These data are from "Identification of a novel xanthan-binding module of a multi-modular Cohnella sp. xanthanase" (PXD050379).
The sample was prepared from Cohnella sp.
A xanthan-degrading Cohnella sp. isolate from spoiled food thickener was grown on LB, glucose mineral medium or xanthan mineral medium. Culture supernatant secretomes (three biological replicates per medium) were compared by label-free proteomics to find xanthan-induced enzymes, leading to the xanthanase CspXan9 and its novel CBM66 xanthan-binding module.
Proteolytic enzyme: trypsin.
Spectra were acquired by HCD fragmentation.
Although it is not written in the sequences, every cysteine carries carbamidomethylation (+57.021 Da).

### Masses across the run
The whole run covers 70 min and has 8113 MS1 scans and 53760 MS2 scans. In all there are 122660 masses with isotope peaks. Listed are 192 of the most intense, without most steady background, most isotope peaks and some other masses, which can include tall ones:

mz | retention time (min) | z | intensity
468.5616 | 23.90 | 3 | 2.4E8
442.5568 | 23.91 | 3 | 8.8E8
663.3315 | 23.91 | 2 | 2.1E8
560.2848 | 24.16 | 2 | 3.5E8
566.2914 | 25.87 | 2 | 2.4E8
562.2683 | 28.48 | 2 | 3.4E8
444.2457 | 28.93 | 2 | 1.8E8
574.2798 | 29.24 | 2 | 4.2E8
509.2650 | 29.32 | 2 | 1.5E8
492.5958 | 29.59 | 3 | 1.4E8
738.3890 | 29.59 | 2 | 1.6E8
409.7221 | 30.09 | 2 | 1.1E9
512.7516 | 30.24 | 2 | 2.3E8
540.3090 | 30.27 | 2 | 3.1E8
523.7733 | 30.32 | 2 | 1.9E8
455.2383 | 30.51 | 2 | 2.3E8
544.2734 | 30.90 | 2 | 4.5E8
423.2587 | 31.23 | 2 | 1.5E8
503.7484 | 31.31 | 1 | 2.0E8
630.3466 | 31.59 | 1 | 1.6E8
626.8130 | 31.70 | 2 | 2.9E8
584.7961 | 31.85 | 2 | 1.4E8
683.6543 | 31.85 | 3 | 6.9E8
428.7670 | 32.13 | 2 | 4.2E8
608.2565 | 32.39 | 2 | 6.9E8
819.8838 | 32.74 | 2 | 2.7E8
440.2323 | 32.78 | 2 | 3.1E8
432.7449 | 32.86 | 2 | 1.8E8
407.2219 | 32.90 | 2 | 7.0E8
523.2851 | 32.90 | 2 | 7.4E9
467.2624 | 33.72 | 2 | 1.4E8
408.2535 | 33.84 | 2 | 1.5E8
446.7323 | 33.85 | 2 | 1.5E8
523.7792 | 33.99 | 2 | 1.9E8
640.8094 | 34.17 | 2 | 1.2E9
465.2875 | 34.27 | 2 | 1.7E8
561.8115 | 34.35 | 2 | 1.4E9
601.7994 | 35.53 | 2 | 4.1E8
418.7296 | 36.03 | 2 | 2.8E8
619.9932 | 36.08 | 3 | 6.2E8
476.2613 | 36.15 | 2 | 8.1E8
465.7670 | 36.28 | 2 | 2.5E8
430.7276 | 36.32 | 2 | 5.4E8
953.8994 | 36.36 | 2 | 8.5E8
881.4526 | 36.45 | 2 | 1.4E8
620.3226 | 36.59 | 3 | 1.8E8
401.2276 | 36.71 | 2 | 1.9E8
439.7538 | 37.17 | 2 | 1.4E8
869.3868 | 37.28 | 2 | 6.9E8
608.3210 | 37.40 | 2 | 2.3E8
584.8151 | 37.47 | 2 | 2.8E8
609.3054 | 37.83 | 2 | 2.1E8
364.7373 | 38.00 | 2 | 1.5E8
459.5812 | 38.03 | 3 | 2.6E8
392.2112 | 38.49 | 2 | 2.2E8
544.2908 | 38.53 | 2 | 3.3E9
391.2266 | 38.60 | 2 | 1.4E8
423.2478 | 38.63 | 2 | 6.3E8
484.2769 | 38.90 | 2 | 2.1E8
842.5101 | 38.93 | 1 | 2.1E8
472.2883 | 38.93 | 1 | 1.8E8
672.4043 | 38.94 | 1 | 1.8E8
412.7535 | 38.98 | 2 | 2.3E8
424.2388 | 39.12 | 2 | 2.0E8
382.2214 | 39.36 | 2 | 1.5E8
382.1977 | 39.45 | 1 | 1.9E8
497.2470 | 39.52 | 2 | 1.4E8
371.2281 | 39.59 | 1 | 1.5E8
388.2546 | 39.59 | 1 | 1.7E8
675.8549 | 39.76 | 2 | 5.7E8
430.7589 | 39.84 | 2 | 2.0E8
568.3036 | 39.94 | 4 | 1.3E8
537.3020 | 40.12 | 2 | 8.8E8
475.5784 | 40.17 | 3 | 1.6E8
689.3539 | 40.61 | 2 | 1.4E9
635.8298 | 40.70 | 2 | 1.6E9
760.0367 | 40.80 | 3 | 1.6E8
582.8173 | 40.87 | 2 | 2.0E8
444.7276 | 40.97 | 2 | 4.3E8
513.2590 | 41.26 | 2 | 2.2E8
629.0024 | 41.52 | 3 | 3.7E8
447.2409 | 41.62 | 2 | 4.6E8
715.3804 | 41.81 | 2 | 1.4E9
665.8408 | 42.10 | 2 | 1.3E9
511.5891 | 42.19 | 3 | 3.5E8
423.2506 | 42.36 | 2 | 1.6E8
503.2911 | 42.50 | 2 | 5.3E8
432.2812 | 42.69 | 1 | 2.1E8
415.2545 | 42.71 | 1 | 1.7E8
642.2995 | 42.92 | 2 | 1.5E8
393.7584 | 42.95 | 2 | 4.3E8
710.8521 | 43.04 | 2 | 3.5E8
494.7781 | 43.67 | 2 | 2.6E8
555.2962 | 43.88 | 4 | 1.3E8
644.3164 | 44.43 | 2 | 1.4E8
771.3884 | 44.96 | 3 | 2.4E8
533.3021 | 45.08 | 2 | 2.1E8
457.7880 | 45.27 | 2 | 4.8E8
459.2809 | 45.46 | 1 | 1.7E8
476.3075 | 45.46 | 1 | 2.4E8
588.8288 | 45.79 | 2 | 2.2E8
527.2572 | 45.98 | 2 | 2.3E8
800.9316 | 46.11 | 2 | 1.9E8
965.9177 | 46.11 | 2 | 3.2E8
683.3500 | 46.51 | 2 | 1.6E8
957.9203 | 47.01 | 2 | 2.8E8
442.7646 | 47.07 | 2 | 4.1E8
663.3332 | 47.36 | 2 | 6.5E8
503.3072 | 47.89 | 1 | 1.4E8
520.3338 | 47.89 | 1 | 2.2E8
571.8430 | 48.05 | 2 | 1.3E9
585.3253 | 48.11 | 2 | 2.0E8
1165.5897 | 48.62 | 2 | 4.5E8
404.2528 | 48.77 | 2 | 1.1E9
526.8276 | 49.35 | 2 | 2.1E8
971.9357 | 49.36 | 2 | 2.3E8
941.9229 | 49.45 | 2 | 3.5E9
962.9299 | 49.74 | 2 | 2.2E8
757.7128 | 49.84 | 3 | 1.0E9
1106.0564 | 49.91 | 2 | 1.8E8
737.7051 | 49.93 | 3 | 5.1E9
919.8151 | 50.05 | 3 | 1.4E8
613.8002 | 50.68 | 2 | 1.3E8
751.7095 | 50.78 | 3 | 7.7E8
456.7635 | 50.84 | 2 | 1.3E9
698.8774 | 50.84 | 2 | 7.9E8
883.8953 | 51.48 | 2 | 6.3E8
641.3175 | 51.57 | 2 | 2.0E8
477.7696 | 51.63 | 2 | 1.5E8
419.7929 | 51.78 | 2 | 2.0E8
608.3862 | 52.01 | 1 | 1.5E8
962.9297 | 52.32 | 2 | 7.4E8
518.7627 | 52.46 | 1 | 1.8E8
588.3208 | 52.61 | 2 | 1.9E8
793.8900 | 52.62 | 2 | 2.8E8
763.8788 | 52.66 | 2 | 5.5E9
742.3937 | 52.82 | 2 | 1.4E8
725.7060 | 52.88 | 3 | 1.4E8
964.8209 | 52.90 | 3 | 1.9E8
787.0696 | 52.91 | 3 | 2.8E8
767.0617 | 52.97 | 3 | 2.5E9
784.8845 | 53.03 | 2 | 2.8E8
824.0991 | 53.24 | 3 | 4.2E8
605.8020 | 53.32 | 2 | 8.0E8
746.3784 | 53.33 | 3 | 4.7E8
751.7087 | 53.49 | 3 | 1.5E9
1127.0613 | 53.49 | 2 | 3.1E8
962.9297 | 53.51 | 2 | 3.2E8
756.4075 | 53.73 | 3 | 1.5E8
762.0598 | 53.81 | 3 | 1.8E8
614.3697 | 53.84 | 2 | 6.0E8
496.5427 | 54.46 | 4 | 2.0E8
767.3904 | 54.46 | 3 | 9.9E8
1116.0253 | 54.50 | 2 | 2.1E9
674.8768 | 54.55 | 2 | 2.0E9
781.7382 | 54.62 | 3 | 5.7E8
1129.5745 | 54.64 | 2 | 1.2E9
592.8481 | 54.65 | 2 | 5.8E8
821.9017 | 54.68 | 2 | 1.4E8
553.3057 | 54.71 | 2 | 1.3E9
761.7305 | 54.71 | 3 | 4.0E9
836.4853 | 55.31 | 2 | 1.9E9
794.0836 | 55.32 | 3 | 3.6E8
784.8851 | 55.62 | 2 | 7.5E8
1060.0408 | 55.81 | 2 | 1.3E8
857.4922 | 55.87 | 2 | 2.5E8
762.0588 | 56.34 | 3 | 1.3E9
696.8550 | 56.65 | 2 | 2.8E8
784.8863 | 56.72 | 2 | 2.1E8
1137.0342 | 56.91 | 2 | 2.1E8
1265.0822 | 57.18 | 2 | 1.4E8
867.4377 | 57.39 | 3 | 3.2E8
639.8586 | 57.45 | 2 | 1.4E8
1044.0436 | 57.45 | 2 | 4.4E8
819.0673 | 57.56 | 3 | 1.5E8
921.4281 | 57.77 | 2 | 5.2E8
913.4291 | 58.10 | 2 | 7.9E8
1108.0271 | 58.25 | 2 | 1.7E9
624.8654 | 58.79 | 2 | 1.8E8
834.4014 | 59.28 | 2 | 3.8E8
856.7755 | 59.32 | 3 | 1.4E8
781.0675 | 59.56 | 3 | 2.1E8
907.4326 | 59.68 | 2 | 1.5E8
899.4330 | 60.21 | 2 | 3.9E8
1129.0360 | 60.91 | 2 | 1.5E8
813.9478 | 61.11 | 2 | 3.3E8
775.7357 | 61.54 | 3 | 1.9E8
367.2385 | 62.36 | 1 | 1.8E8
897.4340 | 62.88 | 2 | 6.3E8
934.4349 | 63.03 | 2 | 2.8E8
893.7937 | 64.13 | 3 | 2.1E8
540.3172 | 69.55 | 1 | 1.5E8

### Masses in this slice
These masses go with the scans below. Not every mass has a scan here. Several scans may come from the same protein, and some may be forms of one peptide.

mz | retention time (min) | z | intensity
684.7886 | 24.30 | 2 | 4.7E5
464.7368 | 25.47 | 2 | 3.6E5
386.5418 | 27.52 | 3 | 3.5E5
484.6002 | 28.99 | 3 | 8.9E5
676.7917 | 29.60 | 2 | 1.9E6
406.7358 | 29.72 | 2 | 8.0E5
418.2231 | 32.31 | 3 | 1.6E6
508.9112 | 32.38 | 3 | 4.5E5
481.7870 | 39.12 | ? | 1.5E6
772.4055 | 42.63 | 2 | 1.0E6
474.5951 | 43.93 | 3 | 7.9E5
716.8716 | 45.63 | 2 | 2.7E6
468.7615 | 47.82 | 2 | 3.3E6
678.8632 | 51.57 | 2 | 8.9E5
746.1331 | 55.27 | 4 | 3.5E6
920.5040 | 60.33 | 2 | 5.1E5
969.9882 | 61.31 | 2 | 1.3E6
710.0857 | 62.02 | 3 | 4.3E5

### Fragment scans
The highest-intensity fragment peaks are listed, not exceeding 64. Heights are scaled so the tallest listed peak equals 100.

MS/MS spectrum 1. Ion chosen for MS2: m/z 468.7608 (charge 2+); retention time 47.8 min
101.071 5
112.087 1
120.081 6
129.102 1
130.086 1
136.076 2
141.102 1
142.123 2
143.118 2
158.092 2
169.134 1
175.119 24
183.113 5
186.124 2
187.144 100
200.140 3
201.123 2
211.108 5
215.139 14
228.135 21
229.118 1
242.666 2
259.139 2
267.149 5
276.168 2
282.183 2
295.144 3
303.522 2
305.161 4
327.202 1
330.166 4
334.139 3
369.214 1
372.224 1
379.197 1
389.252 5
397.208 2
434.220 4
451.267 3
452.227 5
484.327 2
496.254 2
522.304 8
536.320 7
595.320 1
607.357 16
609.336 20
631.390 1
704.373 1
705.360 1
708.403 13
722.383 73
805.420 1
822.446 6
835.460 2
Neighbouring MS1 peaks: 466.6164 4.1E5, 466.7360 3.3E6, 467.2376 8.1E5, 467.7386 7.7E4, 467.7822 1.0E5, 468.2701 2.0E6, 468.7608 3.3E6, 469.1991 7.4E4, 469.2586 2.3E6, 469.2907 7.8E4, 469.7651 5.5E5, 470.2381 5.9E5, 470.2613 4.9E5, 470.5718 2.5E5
Candidate: TIDAFLTR
Assignment confidence: 99%
From: Phage tail sheath subtilisin-like domain-containing protein (KB449_11860, A0ABT6TG29, Cohnella hashimotonis)
What each peak is: y1 175.119; y2 276.168; y3 389.252; y4 536.320; y5 607.357; y6 722.383; y7 835.460; b2 215.139; b3 330.166; y1-NH3 158.092; y2-NH3 259.139; y3-NH3 372.224; y6-H2O 704.373; y6-NH3 705.360; a2 187.144; int ID-CO 201.123; int ID 229.118; int DAF 334.139; immonium R-NH3 112.087; immonium F 120.081
Probable co-eluting peptide: LNVSAYRL, 2+, precursor 468.27. Ions: b2 228.135; b3 327.202; y3 451.267; y4 522.304; y5 609.336; y6 708.403; y7 822.446

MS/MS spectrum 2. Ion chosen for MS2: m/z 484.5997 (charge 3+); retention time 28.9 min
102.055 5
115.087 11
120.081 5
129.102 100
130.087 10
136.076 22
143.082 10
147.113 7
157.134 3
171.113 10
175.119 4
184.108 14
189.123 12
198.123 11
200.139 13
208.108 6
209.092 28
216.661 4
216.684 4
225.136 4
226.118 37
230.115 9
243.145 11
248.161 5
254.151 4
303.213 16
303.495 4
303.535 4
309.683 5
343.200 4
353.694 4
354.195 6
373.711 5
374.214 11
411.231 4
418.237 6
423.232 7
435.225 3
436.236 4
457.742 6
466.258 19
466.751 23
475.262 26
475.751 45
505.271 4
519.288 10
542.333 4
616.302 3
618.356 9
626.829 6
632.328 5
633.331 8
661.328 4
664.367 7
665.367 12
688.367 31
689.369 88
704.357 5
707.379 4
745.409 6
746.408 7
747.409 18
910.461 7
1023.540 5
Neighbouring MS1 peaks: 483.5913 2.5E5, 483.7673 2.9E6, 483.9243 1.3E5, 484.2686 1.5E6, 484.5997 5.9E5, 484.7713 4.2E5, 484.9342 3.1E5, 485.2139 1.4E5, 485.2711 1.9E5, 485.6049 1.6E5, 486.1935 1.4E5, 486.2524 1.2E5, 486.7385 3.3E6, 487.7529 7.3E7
Candidate: AKTQIYEVTDKR
Assignment confidence: 99%
From: Phage tail sheath subtilisin-like domain-containing protein (KB449_11860, A0ABT6TG29, Cohnella hashimotonis)
What each peak is: y1 175.119; y2 303.213; y3 418.237; y4 519.288; y5 618.356; y5 2+ 309.683; y6 747.409; y7 910.461; y8 1023.540; y10 2+ 626.829; b2 200.139; b5 542.333; b4-H2O 411.231; b6-NH3 688.367; int TQI 343.200; immonium E 102.055; immonium Y 136.076

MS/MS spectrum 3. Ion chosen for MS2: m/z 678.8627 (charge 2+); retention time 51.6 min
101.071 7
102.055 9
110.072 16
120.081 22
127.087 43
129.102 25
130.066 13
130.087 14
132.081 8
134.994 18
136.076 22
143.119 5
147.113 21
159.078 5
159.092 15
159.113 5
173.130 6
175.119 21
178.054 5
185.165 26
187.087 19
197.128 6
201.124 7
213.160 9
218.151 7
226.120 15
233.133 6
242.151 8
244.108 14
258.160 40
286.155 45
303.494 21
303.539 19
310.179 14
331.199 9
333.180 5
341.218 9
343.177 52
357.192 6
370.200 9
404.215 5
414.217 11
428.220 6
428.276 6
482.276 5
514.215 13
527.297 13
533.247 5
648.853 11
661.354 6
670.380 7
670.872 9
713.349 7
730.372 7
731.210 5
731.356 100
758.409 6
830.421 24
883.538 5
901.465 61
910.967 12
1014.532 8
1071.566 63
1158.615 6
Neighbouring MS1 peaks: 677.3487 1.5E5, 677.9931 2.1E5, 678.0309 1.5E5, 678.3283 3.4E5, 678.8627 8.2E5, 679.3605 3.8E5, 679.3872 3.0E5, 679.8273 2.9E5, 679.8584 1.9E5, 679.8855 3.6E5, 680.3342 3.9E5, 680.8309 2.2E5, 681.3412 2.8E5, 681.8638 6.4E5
Candidate: VWGIAVPSE[Methyl]ADAK
Assignment confidence: 80%
Other candidates: another sequence or form (prob. 20%)
From: Methionyl-tRNA formyltransferase (fmt, A0ABT6TI61, Cohnella hashimotonis), if the peptide is right
What each peak is: y1 147.113; y2 218.151; y3 333.180; y4 404.215; y7 731.356; y8 830.421; y9 901.465; y10 1014.532; y11 1071.566; b2 286.155; b3 343.177; b5 527.297; y1-H2O 129.102; y1-NH3 130.087; y2-NH3 201.124; y7-H2O 713.349; a2 258.160; int VP 197.128; int GIA 242.151; int WG 244.108; int GIAV 341.218; int WGI 357.192; int PSE[Methyl]AD 514.215; immonium W 159.092

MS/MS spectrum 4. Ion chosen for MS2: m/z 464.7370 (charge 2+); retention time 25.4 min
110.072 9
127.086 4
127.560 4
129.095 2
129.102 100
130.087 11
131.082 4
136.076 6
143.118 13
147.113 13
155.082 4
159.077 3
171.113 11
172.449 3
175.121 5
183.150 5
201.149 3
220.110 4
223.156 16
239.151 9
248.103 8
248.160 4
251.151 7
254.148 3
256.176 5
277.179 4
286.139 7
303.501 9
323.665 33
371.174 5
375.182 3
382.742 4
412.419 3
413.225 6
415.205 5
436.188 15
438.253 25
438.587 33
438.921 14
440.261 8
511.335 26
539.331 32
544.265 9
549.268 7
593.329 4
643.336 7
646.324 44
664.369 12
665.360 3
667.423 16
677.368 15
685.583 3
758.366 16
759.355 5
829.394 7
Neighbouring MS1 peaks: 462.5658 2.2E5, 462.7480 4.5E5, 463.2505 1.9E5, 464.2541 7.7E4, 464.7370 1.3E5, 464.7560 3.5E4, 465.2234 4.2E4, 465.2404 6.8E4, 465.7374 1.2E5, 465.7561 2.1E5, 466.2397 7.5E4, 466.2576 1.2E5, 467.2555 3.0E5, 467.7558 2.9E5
Candidate: VADVMTHR
Assignment confidence: 99%
From: a variant or close relative of Phage tail sheath subtilisin-like domain-containing protein (KB449_11860, A0ABT6TG29, Cohnella hashimotonis)
What each peak is: y1 175.121; y3 413.225; y4 544.265; y5 643.336; y6 758.366; y7 829.394; y7 2+ 415.205; b2 171.113; b3 286.139; y6-NH3 2+ 371.174; a2 143.118; immonium H 110.072

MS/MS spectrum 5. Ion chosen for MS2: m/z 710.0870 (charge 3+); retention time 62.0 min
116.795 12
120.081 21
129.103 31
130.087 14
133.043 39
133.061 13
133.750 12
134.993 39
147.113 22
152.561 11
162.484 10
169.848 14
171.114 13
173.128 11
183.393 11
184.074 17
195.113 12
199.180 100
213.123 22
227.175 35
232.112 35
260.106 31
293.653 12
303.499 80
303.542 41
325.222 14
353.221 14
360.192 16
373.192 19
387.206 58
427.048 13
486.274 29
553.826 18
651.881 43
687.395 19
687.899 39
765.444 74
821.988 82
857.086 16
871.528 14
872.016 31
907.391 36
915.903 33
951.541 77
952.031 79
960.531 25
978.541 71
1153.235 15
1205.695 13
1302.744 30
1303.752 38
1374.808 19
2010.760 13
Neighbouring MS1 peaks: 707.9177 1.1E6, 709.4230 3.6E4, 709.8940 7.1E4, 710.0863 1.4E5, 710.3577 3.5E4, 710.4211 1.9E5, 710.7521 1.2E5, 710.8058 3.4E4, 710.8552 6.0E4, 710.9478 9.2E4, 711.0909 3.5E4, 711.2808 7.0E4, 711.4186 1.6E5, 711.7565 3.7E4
Candidate: LICVIGVAPVKPAEFVIFR
Assignment confidence: 99%
From: Phage tail sheath subtilisin-like domain-containing protein (KB449_11860, A0ABT6TG29, Cohnella hashimotonis)
What each peak is: y8 978.541; y9 2+ 553.826; y10 1205.695; y11 1302.744; y11 2+ 651.881; y12 2+ 687.395; y14 2+ 765.444; y15 2+ 821.988; y16 2+ 871.528; y17 2+ 951.541; b2 227.175; b3 387.206; b4 486.274; y8-H2O 960.531; a2 199.180; int IG 171.114; int CV-CO 232.112; int CV 260.106; int PVK 325.222; int ICV 373.192; immonium F 120.081; immonium C(cam) 133.043; y11 isotope 1303.752

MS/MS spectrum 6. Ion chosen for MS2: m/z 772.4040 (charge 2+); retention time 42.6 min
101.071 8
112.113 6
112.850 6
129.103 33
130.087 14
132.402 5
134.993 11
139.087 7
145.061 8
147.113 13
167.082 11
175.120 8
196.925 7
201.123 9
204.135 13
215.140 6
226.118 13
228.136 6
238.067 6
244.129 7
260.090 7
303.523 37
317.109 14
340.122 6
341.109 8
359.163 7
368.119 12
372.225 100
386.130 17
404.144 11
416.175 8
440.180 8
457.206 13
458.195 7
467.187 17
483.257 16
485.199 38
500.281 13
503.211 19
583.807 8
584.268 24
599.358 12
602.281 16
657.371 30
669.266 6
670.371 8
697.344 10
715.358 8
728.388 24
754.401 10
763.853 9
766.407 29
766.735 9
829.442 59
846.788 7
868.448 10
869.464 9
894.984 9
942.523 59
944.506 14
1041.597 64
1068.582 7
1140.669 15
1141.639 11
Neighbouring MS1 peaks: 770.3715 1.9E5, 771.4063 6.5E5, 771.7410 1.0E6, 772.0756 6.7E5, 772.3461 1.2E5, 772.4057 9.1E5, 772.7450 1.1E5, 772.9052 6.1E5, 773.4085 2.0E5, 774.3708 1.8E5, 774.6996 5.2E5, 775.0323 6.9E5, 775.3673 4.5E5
Candidate: SGDGSVVLTEVQPAGK
Assignment confidence: 99%
From: Methionyl-tRNA formyltransferase (fmt, A0ABT6TI61, Cohnella hashimotonis)
What each peak is: y1 147.113; y2 204.135; y4 372.225; y5 500.281; y6 599.358; y7 728.388; y8 829.442; y9 942.523; y10 1041.597; y11 1140.669; b2 145.061; b3 260.090; b4 317.109; b5 404.144; b6 503.211; b7 602.281; b8 715.358; y1-H2O 129.103; y1-NH3 130.087; y5-NH3 483.257; b5-H2O 386.130; b6-H2O 485.199; b7-H2O 584.268; b8-H2O 697.344; int LT 215.140; int QP 226.118; int VQ 228.136; int GSV 244.129; immonium Q 101.071

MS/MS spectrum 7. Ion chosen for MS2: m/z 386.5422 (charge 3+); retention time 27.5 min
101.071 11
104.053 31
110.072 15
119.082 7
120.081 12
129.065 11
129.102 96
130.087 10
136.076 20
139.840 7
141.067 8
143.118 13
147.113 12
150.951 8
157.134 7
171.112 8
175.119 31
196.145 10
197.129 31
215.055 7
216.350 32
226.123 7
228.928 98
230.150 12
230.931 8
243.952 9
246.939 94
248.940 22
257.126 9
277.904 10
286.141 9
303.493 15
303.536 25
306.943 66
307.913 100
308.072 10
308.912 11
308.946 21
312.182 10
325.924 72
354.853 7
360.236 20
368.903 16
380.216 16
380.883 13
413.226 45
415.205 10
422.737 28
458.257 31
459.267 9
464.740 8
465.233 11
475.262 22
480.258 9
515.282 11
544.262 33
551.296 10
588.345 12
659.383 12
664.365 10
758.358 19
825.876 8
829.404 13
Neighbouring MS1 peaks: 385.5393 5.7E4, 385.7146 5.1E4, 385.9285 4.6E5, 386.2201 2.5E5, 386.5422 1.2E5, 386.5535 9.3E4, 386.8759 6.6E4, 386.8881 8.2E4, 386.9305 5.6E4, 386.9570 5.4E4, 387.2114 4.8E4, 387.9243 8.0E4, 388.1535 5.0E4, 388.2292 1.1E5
Compared with scan 4, the neutral mass is about 229.15 Da heavier. Shared peaks include scan 4's y1, y3, y4, y6, y7 and y7 2+. Shifted by that mass: scan 4's b3 to 515.282 (b5 here).
Candidate: TKVADVMTHR
Assignment confidence: 99%
From: a variant or close relative of Phage tail sheath subtilisin-like domain-containing protein (KB449_11860, A0ABT6TG29, Cohnella hashimotonis)
What each peak is: y1 175.119; y2 312.182; y3 413.226; y4 544.262; y6 758.358; y7 829.404; y7 2+ 415.205; y8 2+ 464.740; b2 230.150; b5 515.282; immonium M 104.053; immonium H 110.072

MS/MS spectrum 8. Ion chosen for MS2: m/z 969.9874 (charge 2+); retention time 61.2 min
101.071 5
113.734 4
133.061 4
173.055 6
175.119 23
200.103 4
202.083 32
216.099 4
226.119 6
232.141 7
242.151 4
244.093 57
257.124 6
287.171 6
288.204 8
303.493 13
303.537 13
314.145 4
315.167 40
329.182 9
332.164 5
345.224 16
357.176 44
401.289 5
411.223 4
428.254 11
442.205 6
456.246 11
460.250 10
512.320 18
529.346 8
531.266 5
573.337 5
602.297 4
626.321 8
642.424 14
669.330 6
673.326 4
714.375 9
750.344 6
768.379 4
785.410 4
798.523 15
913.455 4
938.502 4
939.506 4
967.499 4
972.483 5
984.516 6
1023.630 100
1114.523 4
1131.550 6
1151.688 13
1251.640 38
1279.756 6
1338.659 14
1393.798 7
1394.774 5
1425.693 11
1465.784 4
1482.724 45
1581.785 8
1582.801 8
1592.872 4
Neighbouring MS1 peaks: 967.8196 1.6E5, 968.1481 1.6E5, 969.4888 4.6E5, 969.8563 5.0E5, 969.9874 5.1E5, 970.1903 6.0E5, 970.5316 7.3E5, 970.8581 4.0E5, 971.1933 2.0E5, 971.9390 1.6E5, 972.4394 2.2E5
Candidate: DGALVGSSPSEAFFIDIGR selected as M+1
Assignment confidence: 99%
From: Phage tail sheath subtilisin-like domain-containing protein (KB449_11860, A0ABT6TG29, Cohnella hashimotonis)
What each peak is: y1 175.119; y2 232.141; y3 345.224; y4 460.250; y5 573.337; y8 938.502; y11 1251.640; y11 2+ 626.321; y12 1338.659; y13 1425.693; y14 1482.724; y15 1581.785; b2 173.055; b3 244.093; b4 357.176; b5 456.246; b8-H2O 669.330; a3 216.099; a4 329.182; int GAL 242.151; y8 isotope 939.506; y15 isotope 1582.801

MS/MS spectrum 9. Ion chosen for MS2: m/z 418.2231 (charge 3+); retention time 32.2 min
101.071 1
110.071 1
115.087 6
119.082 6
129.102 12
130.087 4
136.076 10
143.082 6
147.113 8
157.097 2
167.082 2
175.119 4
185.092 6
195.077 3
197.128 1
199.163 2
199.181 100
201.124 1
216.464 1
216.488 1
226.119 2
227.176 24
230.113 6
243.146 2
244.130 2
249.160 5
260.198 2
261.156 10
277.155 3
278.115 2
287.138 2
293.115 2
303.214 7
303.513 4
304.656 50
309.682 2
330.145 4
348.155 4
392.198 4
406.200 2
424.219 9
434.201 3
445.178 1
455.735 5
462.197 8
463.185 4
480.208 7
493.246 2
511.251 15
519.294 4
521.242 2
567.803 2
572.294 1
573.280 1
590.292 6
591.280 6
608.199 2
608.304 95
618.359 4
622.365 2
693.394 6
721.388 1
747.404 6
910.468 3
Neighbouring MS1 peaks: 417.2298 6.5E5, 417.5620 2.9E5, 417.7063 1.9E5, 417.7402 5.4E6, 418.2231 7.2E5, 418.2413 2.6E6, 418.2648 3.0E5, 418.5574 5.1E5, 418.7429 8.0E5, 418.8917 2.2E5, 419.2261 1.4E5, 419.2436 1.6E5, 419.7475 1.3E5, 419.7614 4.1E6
Relative to scan 2, the neutral mass is about 199.13 Da lighter. Shared peaks include scan 2's y1, y2, y4, y5, y5 2+, y6 and y7.
Candidate: TQIYEVTDKR
Assignment confidence: 90%
From: Phage tail sheath subtilisin-like domain-containing protein (KB449_11860, A0ABT6TG29, Cohnella hashimotonis)
What each peak is: y1 175.119; y2 303.214; y4 519.294; y5 618.359; y5 2+ 309.682; y6 747.404; y7 910.468; y7 2+ 455.735; b2 230.113; immonium Q 101.071; immonium Y 136.076

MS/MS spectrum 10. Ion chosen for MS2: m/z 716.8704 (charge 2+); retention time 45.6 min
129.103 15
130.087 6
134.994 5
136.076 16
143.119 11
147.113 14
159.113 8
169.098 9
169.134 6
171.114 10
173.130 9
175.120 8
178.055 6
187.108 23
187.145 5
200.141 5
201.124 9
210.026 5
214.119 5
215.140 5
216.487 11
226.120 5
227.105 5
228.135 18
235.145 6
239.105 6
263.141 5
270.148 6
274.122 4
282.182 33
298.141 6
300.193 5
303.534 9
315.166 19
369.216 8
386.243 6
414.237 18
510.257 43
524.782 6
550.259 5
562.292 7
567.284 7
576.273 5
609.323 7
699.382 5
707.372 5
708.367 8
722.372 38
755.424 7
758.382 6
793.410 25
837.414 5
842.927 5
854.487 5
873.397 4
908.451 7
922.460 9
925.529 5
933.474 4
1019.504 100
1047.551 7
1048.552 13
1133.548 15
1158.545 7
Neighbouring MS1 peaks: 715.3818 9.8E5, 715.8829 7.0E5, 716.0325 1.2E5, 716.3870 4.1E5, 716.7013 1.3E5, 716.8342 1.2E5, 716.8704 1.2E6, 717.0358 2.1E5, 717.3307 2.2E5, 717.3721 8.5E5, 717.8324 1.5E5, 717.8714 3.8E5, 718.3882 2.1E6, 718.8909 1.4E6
Candidate: no confident match

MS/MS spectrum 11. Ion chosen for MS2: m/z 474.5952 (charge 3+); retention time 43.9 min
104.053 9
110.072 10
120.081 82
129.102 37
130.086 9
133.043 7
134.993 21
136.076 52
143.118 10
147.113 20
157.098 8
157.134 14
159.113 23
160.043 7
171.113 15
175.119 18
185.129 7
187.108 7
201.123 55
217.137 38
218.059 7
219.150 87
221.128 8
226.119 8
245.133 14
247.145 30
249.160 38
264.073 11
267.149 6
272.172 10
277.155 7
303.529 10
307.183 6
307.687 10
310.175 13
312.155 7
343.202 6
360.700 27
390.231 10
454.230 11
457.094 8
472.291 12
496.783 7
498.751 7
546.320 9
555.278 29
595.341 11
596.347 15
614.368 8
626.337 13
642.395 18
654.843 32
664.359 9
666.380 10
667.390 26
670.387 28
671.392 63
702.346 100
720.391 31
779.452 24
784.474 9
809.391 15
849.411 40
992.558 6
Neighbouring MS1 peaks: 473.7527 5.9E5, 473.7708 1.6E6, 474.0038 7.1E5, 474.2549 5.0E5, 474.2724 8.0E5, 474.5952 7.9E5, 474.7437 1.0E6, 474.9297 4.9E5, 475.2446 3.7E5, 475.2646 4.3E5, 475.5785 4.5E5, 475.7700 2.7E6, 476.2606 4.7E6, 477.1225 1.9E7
Candidate: LGCVNVHGSLLPR
Assignment confidence: 90%
From: Methionyl-tRNA formyltransferase (fmt, A0ABT6TI61, Cohnella hashimotonis)
What each peak is: y1 175.119; y2 272.172; y6 642.395; y7 779.452; y7 2+ 390.231; y9 992.558; y9 2+ 496.783; y10 2+ 546.320; y11 2+ 626.337; y12 2+ 654.843; b2 171.113; a2 143.118; immonium H 110.072; immonium C(cam) 133.043

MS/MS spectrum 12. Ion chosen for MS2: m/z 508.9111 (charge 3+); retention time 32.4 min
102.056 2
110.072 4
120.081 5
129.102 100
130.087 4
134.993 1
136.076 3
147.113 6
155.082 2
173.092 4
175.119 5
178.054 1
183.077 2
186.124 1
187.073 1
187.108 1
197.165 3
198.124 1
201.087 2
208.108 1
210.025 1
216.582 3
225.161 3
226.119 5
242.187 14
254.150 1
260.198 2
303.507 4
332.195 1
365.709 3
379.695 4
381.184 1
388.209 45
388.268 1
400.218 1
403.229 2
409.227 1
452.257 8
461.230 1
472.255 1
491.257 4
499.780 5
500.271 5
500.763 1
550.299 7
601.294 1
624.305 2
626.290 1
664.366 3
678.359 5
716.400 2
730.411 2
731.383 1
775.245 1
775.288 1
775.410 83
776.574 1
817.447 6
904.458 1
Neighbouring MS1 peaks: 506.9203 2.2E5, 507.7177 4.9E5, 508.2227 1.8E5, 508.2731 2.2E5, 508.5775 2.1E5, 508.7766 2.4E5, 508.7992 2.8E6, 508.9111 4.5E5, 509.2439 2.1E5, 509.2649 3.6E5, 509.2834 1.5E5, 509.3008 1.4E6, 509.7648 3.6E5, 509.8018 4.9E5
Candidate: SGKEDVFHYEGGAK selected as M+1
Assignment confidence: 90%
From: DNA topoisomerase (ATP-hydrolyzing) (parE, A0ABT6TGY6, Cohnella hashimotonis)
What each peak is: y1 147.113; y4 332.195; y5 461.230; y6 624.305; y7 2+ 381.184; y11 2+ 626.290; y1-H2O 129.102; y1-NH3 130.087; immonium E 102.056; immonium H 110.072; immonium F 120.081; immonium Y 136.076

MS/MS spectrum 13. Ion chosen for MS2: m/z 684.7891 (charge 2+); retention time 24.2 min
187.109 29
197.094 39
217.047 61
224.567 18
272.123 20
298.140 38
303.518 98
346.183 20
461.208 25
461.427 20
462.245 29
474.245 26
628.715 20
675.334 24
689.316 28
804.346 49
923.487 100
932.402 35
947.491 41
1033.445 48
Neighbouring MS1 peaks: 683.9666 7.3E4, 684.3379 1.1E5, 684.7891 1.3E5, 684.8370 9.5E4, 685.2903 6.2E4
Candidate: STM[Oxidation]TQDDIDNGR
Assignment confidence: 99%
From: Phage tail sheath subtilisin-like domain-containing protein (KB449_11860, A0ABT6TG29, Cohnella hashimotonis)
What each peak is: y3 346.183; y4 461.208; y6 689.316; y7 804.346; y8 932.402; y9 1033.445; b3-CH4SO 272.123

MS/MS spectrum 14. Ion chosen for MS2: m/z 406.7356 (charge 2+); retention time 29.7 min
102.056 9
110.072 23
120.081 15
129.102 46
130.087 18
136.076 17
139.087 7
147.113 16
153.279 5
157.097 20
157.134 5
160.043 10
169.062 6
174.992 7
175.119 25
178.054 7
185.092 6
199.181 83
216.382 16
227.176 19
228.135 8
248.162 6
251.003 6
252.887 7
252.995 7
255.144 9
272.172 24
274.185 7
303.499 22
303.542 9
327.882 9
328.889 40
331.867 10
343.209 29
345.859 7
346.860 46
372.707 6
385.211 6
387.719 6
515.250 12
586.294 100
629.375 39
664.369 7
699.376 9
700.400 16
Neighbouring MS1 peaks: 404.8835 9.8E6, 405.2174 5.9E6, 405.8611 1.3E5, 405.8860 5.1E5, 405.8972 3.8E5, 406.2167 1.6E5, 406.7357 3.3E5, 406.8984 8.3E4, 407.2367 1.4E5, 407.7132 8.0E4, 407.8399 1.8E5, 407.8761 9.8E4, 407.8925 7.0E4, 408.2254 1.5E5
Candidate: LIAGDAPR
Assignment confidence: 90%
From: Methionyl-tRNA formyltransferase (fmt, A0ABT6TI61, Cohnella hashimotonis)
What each peak is: y1 175.119; y2 272.172; y3 343.209; y6 586.294; y7 699.376; b2 227.176; y2-NH3 255.144; a2 199.181

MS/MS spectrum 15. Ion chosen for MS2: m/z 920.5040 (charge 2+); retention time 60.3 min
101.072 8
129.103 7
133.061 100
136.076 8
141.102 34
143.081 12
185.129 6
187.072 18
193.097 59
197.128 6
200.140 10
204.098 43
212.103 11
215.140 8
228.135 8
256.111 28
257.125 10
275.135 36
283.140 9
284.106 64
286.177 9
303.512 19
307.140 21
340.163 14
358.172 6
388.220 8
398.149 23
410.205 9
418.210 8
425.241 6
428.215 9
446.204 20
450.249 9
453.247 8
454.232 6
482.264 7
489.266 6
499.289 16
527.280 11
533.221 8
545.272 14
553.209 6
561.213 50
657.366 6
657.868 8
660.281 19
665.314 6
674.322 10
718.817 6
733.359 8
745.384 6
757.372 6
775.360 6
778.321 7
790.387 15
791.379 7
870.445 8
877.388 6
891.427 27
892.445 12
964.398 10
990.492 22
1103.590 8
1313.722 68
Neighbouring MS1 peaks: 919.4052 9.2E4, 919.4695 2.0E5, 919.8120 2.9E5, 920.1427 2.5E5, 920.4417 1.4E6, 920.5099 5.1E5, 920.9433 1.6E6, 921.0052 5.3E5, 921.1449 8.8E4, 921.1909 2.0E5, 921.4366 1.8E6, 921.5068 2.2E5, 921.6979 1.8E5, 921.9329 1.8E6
Candidate: GAVEGLPLLVTGPADFQR
Assignment confidence: 90%
From: Phage tail sheath subtilisin-like domain-containing protein (KB449_11860, A0ABT6TG29, Cohnella hashimotonis)
What each peak is: y3 450.249; y6 733.359; y7 790.387; y8 891.427; y9 990.492; y10 1103.590; y12 1313.722; y12 2+ 657.366; b3 228.135; b6 527.280; a2 101.072; a3 200.140; a6 499.289; y12 2+ isotope 657.868

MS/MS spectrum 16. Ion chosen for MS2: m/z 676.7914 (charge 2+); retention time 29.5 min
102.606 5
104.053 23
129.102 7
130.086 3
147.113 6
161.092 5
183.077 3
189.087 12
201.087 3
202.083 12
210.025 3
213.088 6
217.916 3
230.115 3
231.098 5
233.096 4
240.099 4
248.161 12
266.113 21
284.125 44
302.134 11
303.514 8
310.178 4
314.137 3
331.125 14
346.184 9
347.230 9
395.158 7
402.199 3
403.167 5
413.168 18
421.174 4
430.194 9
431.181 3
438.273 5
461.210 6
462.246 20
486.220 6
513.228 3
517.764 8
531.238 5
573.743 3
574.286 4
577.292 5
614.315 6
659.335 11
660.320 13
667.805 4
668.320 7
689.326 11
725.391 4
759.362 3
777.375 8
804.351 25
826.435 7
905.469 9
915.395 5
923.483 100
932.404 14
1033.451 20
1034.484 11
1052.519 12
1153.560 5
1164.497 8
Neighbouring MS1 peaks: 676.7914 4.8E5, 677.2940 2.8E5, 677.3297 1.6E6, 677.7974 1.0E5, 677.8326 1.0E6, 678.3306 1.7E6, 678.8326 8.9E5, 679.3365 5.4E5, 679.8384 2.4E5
Against scan 13, this peptide measures about 16.00 Da lighter. Shared peaks include scan 13's y3, y4, y6, y7, y8 and y9.
Candidate: STMTQDDIDNGR
Assignment confidence: 99%
From: Phage tail sheath subtilisin-like domain-containing protein (KB449_11860, A0ABT6TG29, Cohnella hashimotonis)
What each peak is: y3 346.184; y4 461.210; y5 574.286; y6 689.326; y7 804.351; y8 932.404; y9 1033.451; y10 1164.497; b2 189.087; b4 421.174; y8-NH3 915.395; y10-H2O 2+ 573.743; b4-H2O 403.167; a2 161.092; immonium M 104.053

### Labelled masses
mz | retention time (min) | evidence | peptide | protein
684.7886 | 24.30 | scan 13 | STM[Oxidation]TQDDIDNGR | Phage tail sheath subtilisin-like domain-containing protein (A0ABT6TG29)
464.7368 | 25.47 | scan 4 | VADVMTHR | a variant or close relative of Phage tail sheath subtilisin-like domain-containing protein (A0ABT6TG29)
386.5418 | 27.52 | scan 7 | TKVADVMTHR | a variant or close relative of Phage tail sheath subtilisin-like domain-containing protein (A0ABT6TG29)
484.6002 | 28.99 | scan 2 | AKTQIYEVTDKR | Phage tail sheath subtilisin-like domain-containing protein (A0ABT6TG29)
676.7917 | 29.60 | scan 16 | STMTQDDIDNGR | Phage tail sheath subtilisin-like domain-containing protein (A0ABT6TG29)
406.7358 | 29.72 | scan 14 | LIAGDAPR | fmt
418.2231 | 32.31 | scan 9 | TQIYEVTDKR | Phage tail sheath subtilisin-like domain-containing protein (A0ABT6TG29)
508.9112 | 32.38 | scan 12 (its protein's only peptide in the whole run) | SGKEDVFHYEGGAK selected as M+1 | parE (rests on one peptide)
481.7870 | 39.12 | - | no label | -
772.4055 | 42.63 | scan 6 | SGDGSVVLTEVQPAGK | fmt
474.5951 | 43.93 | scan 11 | LGCVNVHGSLLPR | fmt
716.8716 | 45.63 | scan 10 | no label | -
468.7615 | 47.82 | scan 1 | TIDAFLTR | Phage tail sheath subtilisin-like domain-containing protein (A0ABT6TG29)
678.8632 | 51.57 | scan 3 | VWGIAVPSE[Methyl]ADAK (uncertain) | fmt, if the peptide is right
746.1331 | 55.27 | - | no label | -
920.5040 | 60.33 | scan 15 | GAVEGLPLLVTGPADFQR | Phage tail sheath subtilisin-like domain-containing protein (A0ABT6TG29)
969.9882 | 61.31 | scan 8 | DGALVGSSPSEAFFIDIGR selected as M+1 | Phage tail sheath subtilisin-like domain-containing protein (A0ABT6TG29)
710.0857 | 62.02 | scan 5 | LICVIGVAPVKPAEFVIFR | Phage tail sheath subtilisin-like domain-containing protein (A0ABT6TG29)

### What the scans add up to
- Scans 1, 2, 4, 5, 7, 8, 9, 13, 15 and 16: 9 peptides of Phage tail sheath subtilisin-like domain-containing protein (KB449_11860, A0ABT6TG29, Cohnella hashimotonis) or of its close relatives.
- Scans 6, 11 and 14: 3 peptides of Methionyl-tRNA formyltransferase (fmt, A0ABT6TI61, Cohnella hashimotonis). These scans cover residues 103-115, 185-192 and 283-298 of its 319 residues. Scan 3 may belong here too.